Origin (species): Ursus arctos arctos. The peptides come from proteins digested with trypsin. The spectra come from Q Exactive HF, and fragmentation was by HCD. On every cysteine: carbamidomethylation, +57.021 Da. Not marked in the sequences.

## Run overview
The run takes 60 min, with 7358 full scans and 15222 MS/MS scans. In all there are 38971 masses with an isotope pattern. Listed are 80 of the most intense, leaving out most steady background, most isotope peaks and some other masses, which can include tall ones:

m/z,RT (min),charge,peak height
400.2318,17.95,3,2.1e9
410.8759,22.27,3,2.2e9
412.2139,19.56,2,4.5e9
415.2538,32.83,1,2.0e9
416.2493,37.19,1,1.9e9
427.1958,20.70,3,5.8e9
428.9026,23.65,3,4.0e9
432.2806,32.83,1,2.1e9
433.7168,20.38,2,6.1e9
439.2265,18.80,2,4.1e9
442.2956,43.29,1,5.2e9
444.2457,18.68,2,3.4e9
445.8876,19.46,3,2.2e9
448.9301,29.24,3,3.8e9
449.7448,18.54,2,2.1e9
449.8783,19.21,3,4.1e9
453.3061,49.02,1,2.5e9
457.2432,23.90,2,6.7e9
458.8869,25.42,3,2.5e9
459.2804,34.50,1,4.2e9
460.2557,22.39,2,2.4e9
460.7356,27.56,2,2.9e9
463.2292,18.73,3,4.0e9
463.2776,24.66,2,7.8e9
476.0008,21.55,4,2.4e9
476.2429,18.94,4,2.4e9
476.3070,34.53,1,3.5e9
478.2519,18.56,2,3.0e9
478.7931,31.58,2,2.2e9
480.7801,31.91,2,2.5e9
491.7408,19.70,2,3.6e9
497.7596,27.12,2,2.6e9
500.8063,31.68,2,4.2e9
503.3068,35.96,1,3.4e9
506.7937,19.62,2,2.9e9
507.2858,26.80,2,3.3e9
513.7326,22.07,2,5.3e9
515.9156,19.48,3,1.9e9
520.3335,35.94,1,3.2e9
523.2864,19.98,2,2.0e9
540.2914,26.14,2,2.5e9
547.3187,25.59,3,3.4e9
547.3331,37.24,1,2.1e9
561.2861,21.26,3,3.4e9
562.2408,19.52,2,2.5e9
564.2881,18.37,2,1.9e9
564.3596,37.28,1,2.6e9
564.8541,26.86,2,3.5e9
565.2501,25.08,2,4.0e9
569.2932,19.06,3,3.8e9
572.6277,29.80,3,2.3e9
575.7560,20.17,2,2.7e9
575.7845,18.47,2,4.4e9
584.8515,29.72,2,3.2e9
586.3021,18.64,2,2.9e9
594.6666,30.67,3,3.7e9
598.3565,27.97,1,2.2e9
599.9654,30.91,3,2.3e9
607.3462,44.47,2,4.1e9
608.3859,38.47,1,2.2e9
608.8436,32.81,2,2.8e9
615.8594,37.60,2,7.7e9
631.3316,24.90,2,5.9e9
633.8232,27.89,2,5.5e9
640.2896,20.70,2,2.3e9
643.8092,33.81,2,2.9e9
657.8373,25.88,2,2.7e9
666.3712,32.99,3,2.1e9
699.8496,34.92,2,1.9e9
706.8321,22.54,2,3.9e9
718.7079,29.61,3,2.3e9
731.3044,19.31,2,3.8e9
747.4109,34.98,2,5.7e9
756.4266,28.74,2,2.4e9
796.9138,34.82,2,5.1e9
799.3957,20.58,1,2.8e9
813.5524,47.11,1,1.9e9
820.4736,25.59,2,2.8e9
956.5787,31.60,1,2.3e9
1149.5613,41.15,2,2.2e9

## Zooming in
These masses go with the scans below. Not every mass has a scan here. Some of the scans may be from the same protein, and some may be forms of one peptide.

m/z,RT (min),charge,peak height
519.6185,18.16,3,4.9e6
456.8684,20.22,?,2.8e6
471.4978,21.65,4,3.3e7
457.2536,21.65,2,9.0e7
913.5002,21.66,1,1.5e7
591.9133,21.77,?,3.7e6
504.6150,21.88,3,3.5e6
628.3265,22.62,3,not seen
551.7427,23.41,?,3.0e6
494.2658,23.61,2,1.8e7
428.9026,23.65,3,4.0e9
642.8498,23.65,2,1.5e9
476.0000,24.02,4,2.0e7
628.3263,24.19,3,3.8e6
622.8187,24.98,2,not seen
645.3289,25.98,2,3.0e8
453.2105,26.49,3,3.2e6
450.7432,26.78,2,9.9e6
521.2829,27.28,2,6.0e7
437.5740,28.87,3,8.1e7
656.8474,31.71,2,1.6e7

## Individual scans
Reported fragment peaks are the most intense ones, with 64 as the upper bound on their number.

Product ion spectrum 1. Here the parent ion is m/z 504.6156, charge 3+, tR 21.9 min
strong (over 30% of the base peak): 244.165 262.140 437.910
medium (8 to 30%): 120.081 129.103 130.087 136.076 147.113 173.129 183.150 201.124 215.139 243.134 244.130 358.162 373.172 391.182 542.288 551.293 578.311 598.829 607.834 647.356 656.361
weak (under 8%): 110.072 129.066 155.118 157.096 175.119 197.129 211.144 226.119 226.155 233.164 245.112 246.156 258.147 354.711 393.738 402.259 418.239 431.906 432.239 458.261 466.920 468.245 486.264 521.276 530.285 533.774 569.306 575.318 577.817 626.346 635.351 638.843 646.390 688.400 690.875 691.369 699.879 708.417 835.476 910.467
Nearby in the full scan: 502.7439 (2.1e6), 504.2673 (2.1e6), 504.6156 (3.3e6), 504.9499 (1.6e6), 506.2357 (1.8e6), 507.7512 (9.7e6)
Sequences that fit:
1. LSPLGEELRDRAR | 99%
Protein: Apolipoprotein A-I (APOA1, A0A452S0P0, Ursus americanus)
Fragment matches:
ion	m/z
y1	175.119
y2	246.156
y3	402.259
y6^2+	393.738
y7^2+	458.261
y9^2+	551.293
y10^2+	607.834
y11^2+	656.361
y11^3+	437.910
y12^2+	699.879
y12^3+	466.920
b2	201.124
y9-18^2+	542.288
y10-18^2+	598.829
y11-18^2+	647.356
y12-18^2+	690.875
y12-17^2+	691.369
a2	173.129

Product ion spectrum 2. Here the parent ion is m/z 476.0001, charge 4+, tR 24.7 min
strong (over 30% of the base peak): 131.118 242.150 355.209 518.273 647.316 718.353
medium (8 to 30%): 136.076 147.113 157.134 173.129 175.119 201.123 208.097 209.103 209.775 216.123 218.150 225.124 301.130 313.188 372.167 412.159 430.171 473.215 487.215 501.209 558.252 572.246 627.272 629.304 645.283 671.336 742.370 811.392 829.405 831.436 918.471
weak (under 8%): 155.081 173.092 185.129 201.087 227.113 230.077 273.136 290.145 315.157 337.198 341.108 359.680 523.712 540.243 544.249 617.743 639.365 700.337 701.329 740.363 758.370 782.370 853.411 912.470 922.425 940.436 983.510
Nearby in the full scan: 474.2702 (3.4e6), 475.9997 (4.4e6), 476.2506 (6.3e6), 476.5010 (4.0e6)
Sequences that fit:
1. LQALKEDGGASLAEYHAK | 99%
Protein: Apolipoprotein A-I (APOA1, A0A452S0P0, Ursus americanus)
Fragment matches:
ion	m/z
y1	147.113
y2	218.150
y3	355.209
y4	518.273
y5	647.316
y6	718.353
y6^2+	359.680
y7	831.436
y8	918.471
b2	242.150
b3	313.188
b10	983.510
y2-17	201.123
y3-18	337.198
y5-18	629.304
y5-18^2+	315.157
y6-18	700.337
y6-17	701.329
b2-17	225.124
internal AL-28	157.134
internal AE-28	173.092
internal AL	185.129
internal AE	201.087
internal HA	209.103
internal DGG	230.077
internal YH-28	273.136
internal YH	301.130
internal YHA	372.167
internal EYH-18	412.159
internal EYH	430.171
internal AEYH	501.209
imm. Y	136.076

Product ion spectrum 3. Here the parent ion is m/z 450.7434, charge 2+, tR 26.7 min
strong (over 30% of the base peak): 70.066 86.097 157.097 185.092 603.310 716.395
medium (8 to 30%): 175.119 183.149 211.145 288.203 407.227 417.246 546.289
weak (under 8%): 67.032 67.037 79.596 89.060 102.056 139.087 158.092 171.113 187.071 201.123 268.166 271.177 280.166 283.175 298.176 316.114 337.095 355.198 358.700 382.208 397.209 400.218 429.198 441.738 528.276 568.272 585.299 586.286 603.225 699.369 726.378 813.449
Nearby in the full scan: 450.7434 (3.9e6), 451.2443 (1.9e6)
Sequences that fit:
1. SPLGEELR | 99%
Protein: Apolipoprotein A-I (APOA1, A0A452S0P0, Ursus americanus)
Fragment matches:
ion	m/z
y1	175.119
y2	288.203
y3	417.246
y4	546.289
y5	603.310
y6	716.395
y6^2+	358.700
y7	813.449
y7^2+	407.227
b2	185.092
b3	298.176
b4	355.198
y1-17	158.092
y2-17	271.177
y3-17	400.218
y4-18	528.276
y5-18	585.299
y5-17	586.286
y6-17	699.369
b3-18	280.166
a2	157.097
parent-18^2+	441.738
internal LG	171.113
internal PL-28	183.149
internal GE	187.071
internal PL	211.145
internal PLG	268.166
internal GEE	316.114
internal PLGE	397.209
internal LGEE	429.198
imm. P	70.066
imm. L/I	86.097
imm. E	102.056

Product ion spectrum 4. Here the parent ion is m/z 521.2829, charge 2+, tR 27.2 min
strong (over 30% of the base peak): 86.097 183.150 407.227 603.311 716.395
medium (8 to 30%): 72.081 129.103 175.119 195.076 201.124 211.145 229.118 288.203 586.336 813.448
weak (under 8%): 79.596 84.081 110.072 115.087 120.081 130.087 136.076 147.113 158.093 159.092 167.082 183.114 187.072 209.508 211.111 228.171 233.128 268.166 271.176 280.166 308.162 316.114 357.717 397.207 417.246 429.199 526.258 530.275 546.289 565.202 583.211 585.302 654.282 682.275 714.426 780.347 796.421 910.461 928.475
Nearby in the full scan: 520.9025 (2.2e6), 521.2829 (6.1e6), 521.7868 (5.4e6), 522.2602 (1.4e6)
Compared with scan 3, the neutral mass is about 141.08 Da heavier. Shared peaks include that scan's y1, y2, y3, y4, y5, y6, y7 and y7^2+.
Sequences that fit:
1. LS[Formyl]PLGEELR | 90%
Protein: Apolipoprotein A-I (APOA1, A0A452S0P0, Ursus americanus)
Fragment matches:
ion	m/z
y1	175.119
y2	288.203
y3	417.246
y4	546.289
y5	603.311
y6	716.395
y7	813.448
y7^2+	407.227
y8	928.475
b2	229.118
y1-17	158.093
y2-17	271.176
y5-18	585.302
y7-17	796.421
y8-18	910.461
b3-18	308.162
a2	201.124
internal PL-28	183.150
internal GE	187.072
internal PL	211.145
internal PLG	268.166
internal GEE	316.114
internal PLGE	397.207
internal LGEE	429.199
imm. L/I	86.097

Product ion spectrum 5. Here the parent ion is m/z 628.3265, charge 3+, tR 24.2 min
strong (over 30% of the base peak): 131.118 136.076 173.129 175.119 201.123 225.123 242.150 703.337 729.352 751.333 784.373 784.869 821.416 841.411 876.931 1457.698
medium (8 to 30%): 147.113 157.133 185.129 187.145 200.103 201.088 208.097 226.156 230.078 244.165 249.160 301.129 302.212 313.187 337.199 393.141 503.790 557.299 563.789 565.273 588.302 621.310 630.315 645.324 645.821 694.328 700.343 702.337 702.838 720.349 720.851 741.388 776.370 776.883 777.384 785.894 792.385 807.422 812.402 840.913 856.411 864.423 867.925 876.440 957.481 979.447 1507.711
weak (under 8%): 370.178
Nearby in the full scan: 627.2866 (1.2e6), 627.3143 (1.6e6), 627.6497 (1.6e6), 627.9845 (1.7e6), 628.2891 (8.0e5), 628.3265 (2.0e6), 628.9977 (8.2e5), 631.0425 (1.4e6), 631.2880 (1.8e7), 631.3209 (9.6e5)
Sequences that fit:
1. LQALKEDGGASLAE[Dehydrated]YHAK | 10%
2. LQALKED[Dehydrated]GGASLAEYHAK | 10%
3. LQALKEDGGAS[Dehydrated]LAEYHAK | 5%
Too few site-determining ions to place the modification firmly.
Protein: Apolipoprotein A-I (APOA1, A0A452S0P0, Ursus americanus), if the peptide is right
Fragment matches under the best match:
ion	m/z
y1	147.113
y6	700.343
y14	1457.698
y14^2+	729.352
y15^2+	785.894
y16^2+	821.416
b2	242.150
b3	313.187
y2-17	201.123
y3-18	337.199
y14-18^2+	720.349
y14-17^2+	720.851
y15-18^2+	776.883
y15-17^2+	777.384
y16-18^2+	812.402
y17-18^2+	876.440
y17-17^2+	876.931
b2-17	225.123
internal DGG	230.078
imm. Y	136.076

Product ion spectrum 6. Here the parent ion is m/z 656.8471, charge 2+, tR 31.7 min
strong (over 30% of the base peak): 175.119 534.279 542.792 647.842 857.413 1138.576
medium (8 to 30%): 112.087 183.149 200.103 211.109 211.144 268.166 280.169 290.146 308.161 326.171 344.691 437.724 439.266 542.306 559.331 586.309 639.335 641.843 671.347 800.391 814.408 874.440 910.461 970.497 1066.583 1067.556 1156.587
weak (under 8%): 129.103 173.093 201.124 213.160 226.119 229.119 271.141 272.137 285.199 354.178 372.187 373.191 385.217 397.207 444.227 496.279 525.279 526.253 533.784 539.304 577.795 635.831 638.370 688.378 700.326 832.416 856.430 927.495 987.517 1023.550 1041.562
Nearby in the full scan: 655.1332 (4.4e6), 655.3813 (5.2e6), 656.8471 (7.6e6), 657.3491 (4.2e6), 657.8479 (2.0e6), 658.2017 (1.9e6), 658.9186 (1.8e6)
Relative to scan 4, this peptide measures about 271.13 Da heavier. The peaks in common include scan 4's b2 and y1. Moved by the same mass, divided by the ion's charge: that scan's y2 to 559.331 (y4 here), y3 to 688.378 (y5 here), y5 to 874.440 (y7 here), y6 to 987.517 (y8 here), y7^2+ to 542.792 (y9^2+ here).
Sequences that fit:
1. [Formyl]-LSPLGEELRDR | 90%
Protein: Apolipoprotein A-I (APOA1, A0A452S0P0, Ursus americanus)
Fragment matches:
ion	m/z
y1	175.119
y2	290.146
y4	559.331
y5	688.378
y5^2+	344.691
y7	874.440
y7^2+	437.724
y8	987.517
y9^2+	542.792
y10^2+	586.309
b2	229.119
b3	326.171
b5	496.279
b9	1023.550
b10	1138.576
y2-18	272.137
y4-17	542.306
y5-17	671.347
y6-17	800.391
y7-18	856.430
y7-17	857.413
y8-17	970.497
y9-17	1067.556
y9-18^2+	533.784
y9-17^2+	534.279
y10-17^2+	577.795
b2-18	211.109
b3-18	308.161
a2	201.124
parent-18^2+	647.842
internal PL-28	183.149
internal PL	211.144
internal PLG	268.166
internal LRD	385.217
internal PLGE	397.207
internal PLGEE	526.253
internal PLGEEL	639.335
imm. R-17	112.087

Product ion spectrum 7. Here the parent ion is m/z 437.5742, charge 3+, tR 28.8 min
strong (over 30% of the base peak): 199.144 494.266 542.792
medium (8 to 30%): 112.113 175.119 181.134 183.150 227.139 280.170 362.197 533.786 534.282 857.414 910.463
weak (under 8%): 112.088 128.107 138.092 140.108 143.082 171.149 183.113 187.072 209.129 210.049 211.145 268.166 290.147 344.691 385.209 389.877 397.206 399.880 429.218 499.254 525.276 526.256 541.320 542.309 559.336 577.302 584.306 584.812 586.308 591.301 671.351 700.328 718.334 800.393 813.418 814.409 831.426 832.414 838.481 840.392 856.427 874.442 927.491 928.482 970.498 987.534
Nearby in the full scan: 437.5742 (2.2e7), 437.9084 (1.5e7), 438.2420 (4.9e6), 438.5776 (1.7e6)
Against scan 6, the neutral mass is about 1.98 Da lighter. The peaks in common include that scan's y1, y2, y4, y5^2+, y7, y9^2+ and y10^2+. Shifted by that mass: scan 6's b2 to 227.139.
Sequences that fit:
1. [Delta:H(2)C(2)]-LSPLGEELRDR | 85%
Protein: Apolipoprotein A-I (APOA1, A0A452S0P0, Ursus americanus)
Fragment matches:
ion	m/z
y1	175.119
y2	290.147
y4	559.336
y4^2+	280.170
y5^2+	344.691
y7	874.442
y8^2+	494.266
y9^2+	542.792
y9^3+	362.197
y10^2+	586.308
b1	140.108
b2	227.139
y3-17	429.218
y4-18	541.320
y4-17	542.309
y5-17	671.351
y6-17	800.393
y7-18	856.427
y7-17	857.414
y8-17	970.498
y9-18^2+	533.786
y9-17^2+	534.282
y10-18^2+	577.302
b2-18	209.129
a1	112.113
a2	199.144
internal PL-28	183.150
internal GE	187.072
internal PL	211.145
internal PLG	268.166
internal PLGE	397.206
imm. R-17	112.088

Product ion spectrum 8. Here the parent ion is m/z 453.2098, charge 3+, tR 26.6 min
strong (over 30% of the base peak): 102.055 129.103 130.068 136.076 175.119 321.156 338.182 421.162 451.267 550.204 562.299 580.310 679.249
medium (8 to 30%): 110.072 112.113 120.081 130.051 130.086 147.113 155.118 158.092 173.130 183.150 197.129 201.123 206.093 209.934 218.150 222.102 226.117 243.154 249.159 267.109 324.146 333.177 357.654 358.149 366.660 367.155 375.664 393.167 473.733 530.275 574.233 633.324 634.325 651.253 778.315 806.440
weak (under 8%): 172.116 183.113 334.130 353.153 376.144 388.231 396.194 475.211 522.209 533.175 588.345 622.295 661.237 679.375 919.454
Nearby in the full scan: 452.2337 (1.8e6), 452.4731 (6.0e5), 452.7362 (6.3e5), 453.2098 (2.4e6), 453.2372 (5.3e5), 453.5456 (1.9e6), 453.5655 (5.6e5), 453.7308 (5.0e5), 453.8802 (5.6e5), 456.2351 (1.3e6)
Sequences that fit:
1. N[Ammonia-loss]WHEEVELYR | 70%
Protein: Apolipoprotein A-I (APOA1, A0A452S0P0, Ursus americanus), if the peptide is right
Fragment matches:
ion	m/z
y1	175.119
y2	338.182
y3	451.267
y4	580.310
y5	679.375
b3	421.162
b4	550.204
b5	679.249
b6	778.315
y1-17	158.092
y2-17	321.156
y4-18	562.299
y7-18	919.454
y9-17^2+	622.295
b4-17	533.175
b5-18	661.237
a3	393.167
a4	522.209
a5	651.253
internal HE	267.109
internal WH	324.146
imm. E	102.055
imm. H	110.072
imm. Y	136.076

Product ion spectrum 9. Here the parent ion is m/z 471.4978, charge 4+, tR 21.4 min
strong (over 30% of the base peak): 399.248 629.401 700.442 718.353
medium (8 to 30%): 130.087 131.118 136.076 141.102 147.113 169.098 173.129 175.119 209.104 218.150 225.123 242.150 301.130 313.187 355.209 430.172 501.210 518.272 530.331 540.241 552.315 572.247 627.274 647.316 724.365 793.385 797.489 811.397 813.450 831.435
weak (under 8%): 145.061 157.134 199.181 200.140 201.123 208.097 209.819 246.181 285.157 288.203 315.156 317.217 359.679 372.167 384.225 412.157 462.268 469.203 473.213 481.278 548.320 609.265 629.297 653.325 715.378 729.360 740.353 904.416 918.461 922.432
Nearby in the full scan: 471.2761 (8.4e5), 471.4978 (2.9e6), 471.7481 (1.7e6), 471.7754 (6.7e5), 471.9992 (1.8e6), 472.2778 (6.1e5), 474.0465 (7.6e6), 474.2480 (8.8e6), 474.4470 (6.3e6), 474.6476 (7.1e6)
Relative to scan 2, the neutral mass is about 18.01 Da lighter. Shared peaks include scan 2's y2, y3, y4, y5, y6, y6^2+, y7 and y8.
Sequences that fit:
1. LQALKED[Dehydrated]GGASLAEYHAK | 65%
2. LQALKE[Dehydrated]DGGASLAEYHAK | 10%
3. LQALKEDGGAS[Dehydrated]LAEYHAK | 10%
Too few site-determining ions to place the modification firmly.
Protein: Apolipoprotein A-I (APOA1, A0A452S0P0, Ursus americanus)
Fragment matches under the best match:
ion	m/z
y1	147.113
y2	218.150
y3	355.209
y4	518.272
y5	647.316
y6	718.353
y6^2+	359.679
y7	831.435
y8	918.461
y14^2+	729.360
b2	242.150
b3	313.187
y1-17	130.087
y2-18	200.140
y2-17	201.123
y5-18^2+	315.156
b2-17	225.123
internal YHA	372.167
internal EYH	430.172
internal AEYH	501.210
imm. Y	136.076

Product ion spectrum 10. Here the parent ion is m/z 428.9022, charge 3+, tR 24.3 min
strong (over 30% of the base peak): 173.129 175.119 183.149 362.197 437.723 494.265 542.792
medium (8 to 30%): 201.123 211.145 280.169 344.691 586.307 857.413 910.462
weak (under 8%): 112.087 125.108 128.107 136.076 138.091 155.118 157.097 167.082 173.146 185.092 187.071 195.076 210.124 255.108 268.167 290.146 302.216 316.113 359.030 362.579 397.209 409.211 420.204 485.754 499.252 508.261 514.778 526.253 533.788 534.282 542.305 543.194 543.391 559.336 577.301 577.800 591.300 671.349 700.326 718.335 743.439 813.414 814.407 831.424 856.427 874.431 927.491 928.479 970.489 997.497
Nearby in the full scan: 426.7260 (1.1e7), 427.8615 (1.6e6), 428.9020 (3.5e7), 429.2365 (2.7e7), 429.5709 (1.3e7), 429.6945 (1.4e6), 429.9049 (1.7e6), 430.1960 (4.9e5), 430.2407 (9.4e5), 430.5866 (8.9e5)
Against scan 7, this peptide measures about 26.02 Da lighter. Shared peaks include scan 7's y4, y4^2+, y5^2+, y7, y8^2+, y9^2+, y9^3+ and y10^2+. Moved by the same mass: scan 7's b2 to 201.123.
Sequences that fit:
1. LSPLGEELRDR | 99%
Protein: Apolipoprotein A-I (APOA1, A0A452S0P0, Ursus americanus)
Fragment matches:
ion	m/z
y1	175.119
y2	290.146
y4	559.336
y4^2+	280.169
y5^2+	344.691
y6^2+	409.211
y7	874.431
y7^2+	437.723
y8^2+	494.265
y9^2+	542.792
y9^3+	362.197
y10^2+	586.307
b2	201.123
y4-17	542.305
y5-17	671.349
y7-18	856.427
y7-17	857.413
y8-17	970.489
y8-17^2+	485.754
y9-18^2+	533.788
y9-17^2+	534.282
y10-18^2+	577.301
y10-17^2+	577.800
a2	173.129
internal SP-28	157.097
internal SP-18	167.082
internal PL-28	183.149
internal SP	185.092
internal GE	187.071
internal PL	211.145
internal PLG	268.167
internal GEE	316.113
internal PLGE	397.209
internal PLGEE	526.253
imm. R-17	112.087

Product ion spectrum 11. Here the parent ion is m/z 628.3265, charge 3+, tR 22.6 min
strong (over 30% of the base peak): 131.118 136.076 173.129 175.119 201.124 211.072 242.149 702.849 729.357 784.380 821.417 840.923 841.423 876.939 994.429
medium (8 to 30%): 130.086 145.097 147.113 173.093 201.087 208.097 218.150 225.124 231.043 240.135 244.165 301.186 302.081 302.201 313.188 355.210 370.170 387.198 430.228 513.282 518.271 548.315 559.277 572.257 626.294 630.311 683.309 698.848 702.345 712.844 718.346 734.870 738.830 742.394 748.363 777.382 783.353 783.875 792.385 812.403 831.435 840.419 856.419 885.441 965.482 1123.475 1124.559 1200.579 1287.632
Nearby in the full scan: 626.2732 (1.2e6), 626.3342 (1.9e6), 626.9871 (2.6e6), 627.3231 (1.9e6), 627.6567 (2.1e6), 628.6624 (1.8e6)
Against scan 2, this peptide measures about 18.01 Da lighter. Shared peaks include that scan's b2, b3, y1, y2, y3, y4, y6 and y7.
Sequences that fit:
1. LQALKED[Dehydrated]GGASLAEYHAK | 55%
2. LQALKEDGGAS[Dehydrated]LAEYHAK | 30%
Too few site-determining ions to place the modification firmly.
Protein: Apolipoprotein A-I (APOA1, A0A452S0P0, Ursus americanus)
Fragment matches under the best match:
ion	m/z
y1	147.113
y2	218.150
y3	355.210
y4	518.271
y6	718.346
y7	831.435
y12	1200.579
y14^2+	729.357
y16^2+	821.417
y17^2+	885.441
b2	242.149
b3	313.188
y1-17	130.086
y2-17	201.124
y15-17^2+	777.382
y16-18^2+	812.403
y17-17^2+	876.939
b2-17	225.124
imm. Y	136.076

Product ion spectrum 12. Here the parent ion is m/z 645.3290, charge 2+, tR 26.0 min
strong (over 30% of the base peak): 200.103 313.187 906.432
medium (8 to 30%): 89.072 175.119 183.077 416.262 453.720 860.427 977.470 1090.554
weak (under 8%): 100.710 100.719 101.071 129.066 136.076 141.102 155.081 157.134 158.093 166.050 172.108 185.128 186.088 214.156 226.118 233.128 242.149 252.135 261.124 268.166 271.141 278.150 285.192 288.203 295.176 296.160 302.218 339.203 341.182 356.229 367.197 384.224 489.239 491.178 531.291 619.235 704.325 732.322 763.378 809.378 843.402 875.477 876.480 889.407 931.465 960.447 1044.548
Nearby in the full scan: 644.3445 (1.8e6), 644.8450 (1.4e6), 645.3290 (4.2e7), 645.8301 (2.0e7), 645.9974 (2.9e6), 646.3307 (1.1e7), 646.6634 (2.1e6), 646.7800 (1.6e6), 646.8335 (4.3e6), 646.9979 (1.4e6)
Sequences that fit:
1. AQLAPYS[Formyl]DQLR | 85%
Protein: Apolipoprotein A-I (APOA1, A0A452S0P0, Ursus americanus)
Fragment matches:
ion	m/z
y1	175.119
y2	288.203
y3	416.262
y4	531.291
y6	809.378
y7	906.432
y7^2+	453.720
y8	977.470
y8^2+	489.239
y9	1090.554
b2	200.103
b3	313.187
b4	384.224
y1-17	158.093
y7-17	889.407
y8-17	960.447
b2-17	183.077
b3-18	295.176
b3-17	296.160
b4-17	367.197
a2	172.108
a3	285.192
a4	356.229
internal LA-28	157.134
internal LA	185.128
internal QL-28	214.156
internal PY-28	233.128
internal QL	242.149
internal PY	261.124
internal PYS[Formyl]D	491.178
internal PYS[Formyl]DQ	619.235
internal PYS[Formyl]DQL	732.322
imm. Q	101.071
imm. Y	136.076

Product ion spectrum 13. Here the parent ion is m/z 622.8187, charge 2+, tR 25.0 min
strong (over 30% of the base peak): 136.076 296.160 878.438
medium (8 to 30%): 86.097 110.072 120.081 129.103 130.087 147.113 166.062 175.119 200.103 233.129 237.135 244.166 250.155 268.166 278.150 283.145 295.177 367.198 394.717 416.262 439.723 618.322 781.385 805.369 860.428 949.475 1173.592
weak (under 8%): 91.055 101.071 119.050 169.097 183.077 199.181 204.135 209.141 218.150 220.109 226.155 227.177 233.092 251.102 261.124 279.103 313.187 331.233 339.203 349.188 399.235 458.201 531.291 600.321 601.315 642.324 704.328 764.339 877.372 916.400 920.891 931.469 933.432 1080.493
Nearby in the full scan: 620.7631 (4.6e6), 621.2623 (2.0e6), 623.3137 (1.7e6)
Relative to scan 12, this peptide measures about 45.02 Da lighter. The peaks in common include that scan's y1, y3 and y4.
Sequences that fit:
1. AQ[Ammonia-loss]LAPYSDQLR | 50%
Protein: Apolipoprotein A-I (APOA1, A0A452S0P0, Ursus americanus), if the peptide is right
Fragment matches:
ion	m/z
y1	175.119
y3	416.262
y4	531.291
y5	618.322
y6	781.385
y7	878.438
y7^2+	439.723
y8	949.475
y10	1173.592
b2	183.077
b3	296.160
b4	367.198
y3-17	399.235
y7-18	860.428
y8-18	931.469
b3-18	278.150
b4-18	349.188
a3	268.166
a4	339.203
internal AP	169.097
internal YS-18	233.092
internal PY-28	233.129
internal YS	251.102
internal PY	261.124
internal PYSDQL	704.328
imm. L/I	86.097
imm. Q	101.071
imm. Y	136.076

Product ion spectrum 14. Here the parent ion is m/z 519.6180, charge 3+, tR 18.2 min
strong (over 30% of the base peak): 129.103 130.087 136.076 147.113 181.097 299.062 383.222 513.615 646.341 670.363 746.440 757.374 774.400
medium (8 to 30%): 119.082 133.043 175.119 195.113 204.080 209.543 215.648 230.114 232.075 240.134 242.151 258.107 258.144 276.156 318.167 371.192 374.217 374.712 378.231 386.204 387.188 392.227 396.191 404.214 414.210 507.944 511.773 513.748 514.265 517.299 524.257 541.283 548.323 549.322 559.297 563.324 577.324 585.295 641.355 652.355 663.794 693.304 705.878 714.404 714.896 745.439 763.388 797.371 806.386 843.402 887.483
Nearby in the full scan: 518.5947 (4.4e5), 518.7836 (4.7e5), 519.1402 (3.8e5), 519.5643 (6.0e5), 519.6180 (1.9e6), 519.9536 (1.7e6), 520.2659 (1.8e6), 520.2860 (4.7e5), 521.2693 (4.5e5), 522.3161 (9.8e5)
Sequences that fit:
1. EGARQKLQELQEK | 99%
Protein: Apolipoprotein A-I (APOA1, A0A452S0P0, Ursus americanus)
Fragment matches:
ion	m/z
y1	147.113
y2	276.156
y3	404.214
y4	517.299
y5	646.341
y6	774.400
y7	887.483
y12^2+	714.404
b3	258.107
b4	414.210
b6	670.363
b7^2+	392.227
b10^2+	577.324
b11^2+	641.355
b12^2+	705.878
y1-18	129.103
y1-17	130.087
y2-18	258.144
y3-18	386.204
y3-17	387.188
y6-17	757.374
b5-18	524.257
b6-18	652.355
b7-18^2+	383.222
b9-18^2+	511.773
a3	230.114
parent-18^3+	513.615
internal LQ	242.151
internal LQE	371.192

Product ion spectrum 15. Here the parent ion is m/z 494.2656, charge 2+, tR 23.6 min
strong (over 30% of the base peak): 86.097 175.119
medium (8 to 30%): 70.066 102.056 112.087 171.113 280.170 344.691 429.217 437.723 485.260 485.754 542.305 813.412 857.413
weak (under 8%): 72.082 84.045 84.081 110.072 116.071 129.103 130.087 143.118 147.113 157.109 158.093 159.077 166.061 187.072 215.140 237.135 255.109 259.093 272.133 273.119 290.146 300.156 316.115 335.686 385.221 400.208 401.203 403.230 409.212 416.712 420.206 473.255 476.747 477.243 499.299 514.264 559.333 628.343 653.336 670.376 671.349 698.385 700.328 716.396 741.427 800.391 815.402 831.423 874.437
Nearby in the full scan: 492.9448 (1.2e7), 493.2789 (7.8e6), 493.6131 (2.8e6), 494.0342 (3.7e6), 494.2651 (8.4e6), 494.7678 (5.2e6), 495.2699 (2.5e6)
Against scan 10, the neutral mass is about 297.17 Da lighter. The peaks in common include scan 10's y1, y2, y4, y4^2+, y5^2+, y6^2+, y7 and y7^2+.
Sequences that fit:
1. LGEELRDR | 99%
Protein: Apolipoprotein A-I (APOA1, A0A452S0P0, Ursus americanus)
Fragment matches:
ion	m/z
y1	175.119
y2	290.146
y4	559.333
y4^2+	280.170
y5^2+	344.691
y6^2+	409.212
y7	874.437
y7^2+	437.723
b2	171.113
b3	300.156
b6	698.385
b7	813.412
y1-18	157.109
y1-17	158.093
y2-18	272.133
y2-17	273.119
y3-17	429.217
y4-17	542.305
y5-17	671.349
y5-18^2+	335.686
y6-17	800.391
y6-18^2+	400.208
y7-17	857.413
a2	143.118
parent-18^2+	485.260
parent-17^2+	485.754
internal GE-28	159.077
internal GE	187.072
internal EE	259.093
internal GEE	316.115
internal LRD	385.221
internal ELRD	514.264
imm. E-18	84.045
imm. L/I	86.097
imm. E	102.056
imm. R-17	112.087

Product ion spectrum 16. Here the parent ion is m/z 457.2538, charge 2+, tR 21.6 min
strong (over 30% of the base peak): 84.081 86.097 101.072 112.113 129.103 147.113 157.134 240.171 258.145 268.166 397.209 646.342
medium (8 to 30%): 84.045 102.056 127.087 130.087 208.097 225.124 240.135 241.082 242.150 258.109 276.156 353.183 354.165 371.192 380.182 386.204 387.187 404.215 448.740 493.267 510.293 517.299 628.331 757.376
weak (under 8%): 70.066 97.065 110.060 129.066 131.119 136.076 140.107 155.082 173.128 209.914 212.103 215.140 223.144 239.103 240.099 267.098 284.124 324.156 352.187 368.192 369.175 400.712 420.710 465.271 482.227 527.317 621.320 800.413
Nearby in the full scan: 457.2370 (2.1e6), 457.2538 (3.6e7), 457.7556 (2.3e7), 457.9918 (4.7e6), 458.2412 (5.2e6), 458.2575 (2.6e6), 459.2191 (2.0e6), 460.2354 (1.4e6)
Relative to scan 14, the neutral mass is about 643.34 Da lighter. Shared peaks include scan 14's y1, y2, y3, y4 and y5.
Sequences that fit:
1. [Delta:H(2)C(2)]-LQELQEK | 85%
Protein: Apolipoprotein A-I (APOA1, A0A452S0P0, Ursus americanus)
Fragment matches:
ion	m/z
y1	147.113
y2	276.156
y3	404.215
y4	517.299
y5	646.342
b1	140.107
b2	268.166
b3	397.209
b4	510.293
y1-18	129.103
y1-17	130.087
y2-18	258.145
y3-18	386.204
y3-17	387.187
y5-18	628.331
y6-17	757.376
b3-17	380.182
b4-17	493.267
b5-17	621.320
a1	112.113
a2	240.171
parent-17^2+	448.740
internal QE-18	240.099
internal LQ	242.150
internal QE	258.109
internal QEL-18	353.183
internal QEL	371.192
imm. E-18	84.045
imm. K-17	84.081
imm. L/I	86.097
imm. Q	101.072
imm. E	102.056

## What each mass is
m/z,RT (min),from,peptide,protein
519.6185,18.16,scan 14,EGARQKLQELQEK,APOA1
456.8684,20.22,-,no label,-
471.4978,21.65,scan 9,LQALKED[Dehydrated]GGASLAEYHAK (site uncertain),APOA1
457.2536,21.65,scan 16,[Delta:H(2)C(2)]-LQELQEK,APOA1
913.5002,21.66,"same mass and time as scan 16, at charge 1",[Delta:H(2)C(2)]-LQELQEK,APOA1
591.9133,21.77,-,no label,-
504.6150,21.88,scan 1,LSPLGEELRDRAR,APOA1
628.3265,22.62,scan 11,LQALKED[Dehydrated]GGASLAEYHAK (site uncertain),APOA1
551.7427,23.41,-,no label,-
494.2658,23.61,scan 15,LGEELRDR,APOA1
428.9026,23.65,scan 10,LSPLGEELRDR,APOA1
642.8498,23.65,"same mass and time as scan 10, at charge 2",LSPLGEELRDR,APOA1
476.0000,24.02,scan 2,LQALKEDGGASLAEYHAK,APOA1
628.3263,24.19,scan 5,LQALKEDGGASLAE[Dehydrated]YHAK (only a guess),"APOA1, if the peptide is right"
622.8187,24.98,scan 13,AQ[Ammonia-loss]LAPYSDQLR (uncertain),"APOA1, if the peptide is right"
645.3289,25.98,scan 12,AQLAPYS[Formyl]DQLR,APOA1
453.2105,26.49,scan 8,N[Ammonia-loss]WHEEVELYR (uncertain),"APOA1, if the peptide is right"
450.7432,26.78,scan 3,SPLGEELR,APOA1
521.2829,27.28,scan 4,LS[Formyl]PLGEELR,APOA1
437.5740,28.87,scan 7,[Delta:H(2)C(2)]-LSPLGEELRDR,APOA1
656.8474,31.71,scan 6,[Formyl]-LSPLGEELRDR,APOA1

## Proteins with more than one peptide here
- Scans 1, 2, 3, 4, 6, 7, 9, 10, 11, 12, 14, 15 and 16: 9 peptides of Apolipoprotein A-I (APOA1, A0A452S0P0, Ursus americanus). These scans cover residues 151-176, 184-194 and 201-218 of its 266 residues. Scans 5, 8 and 13 may belong here too.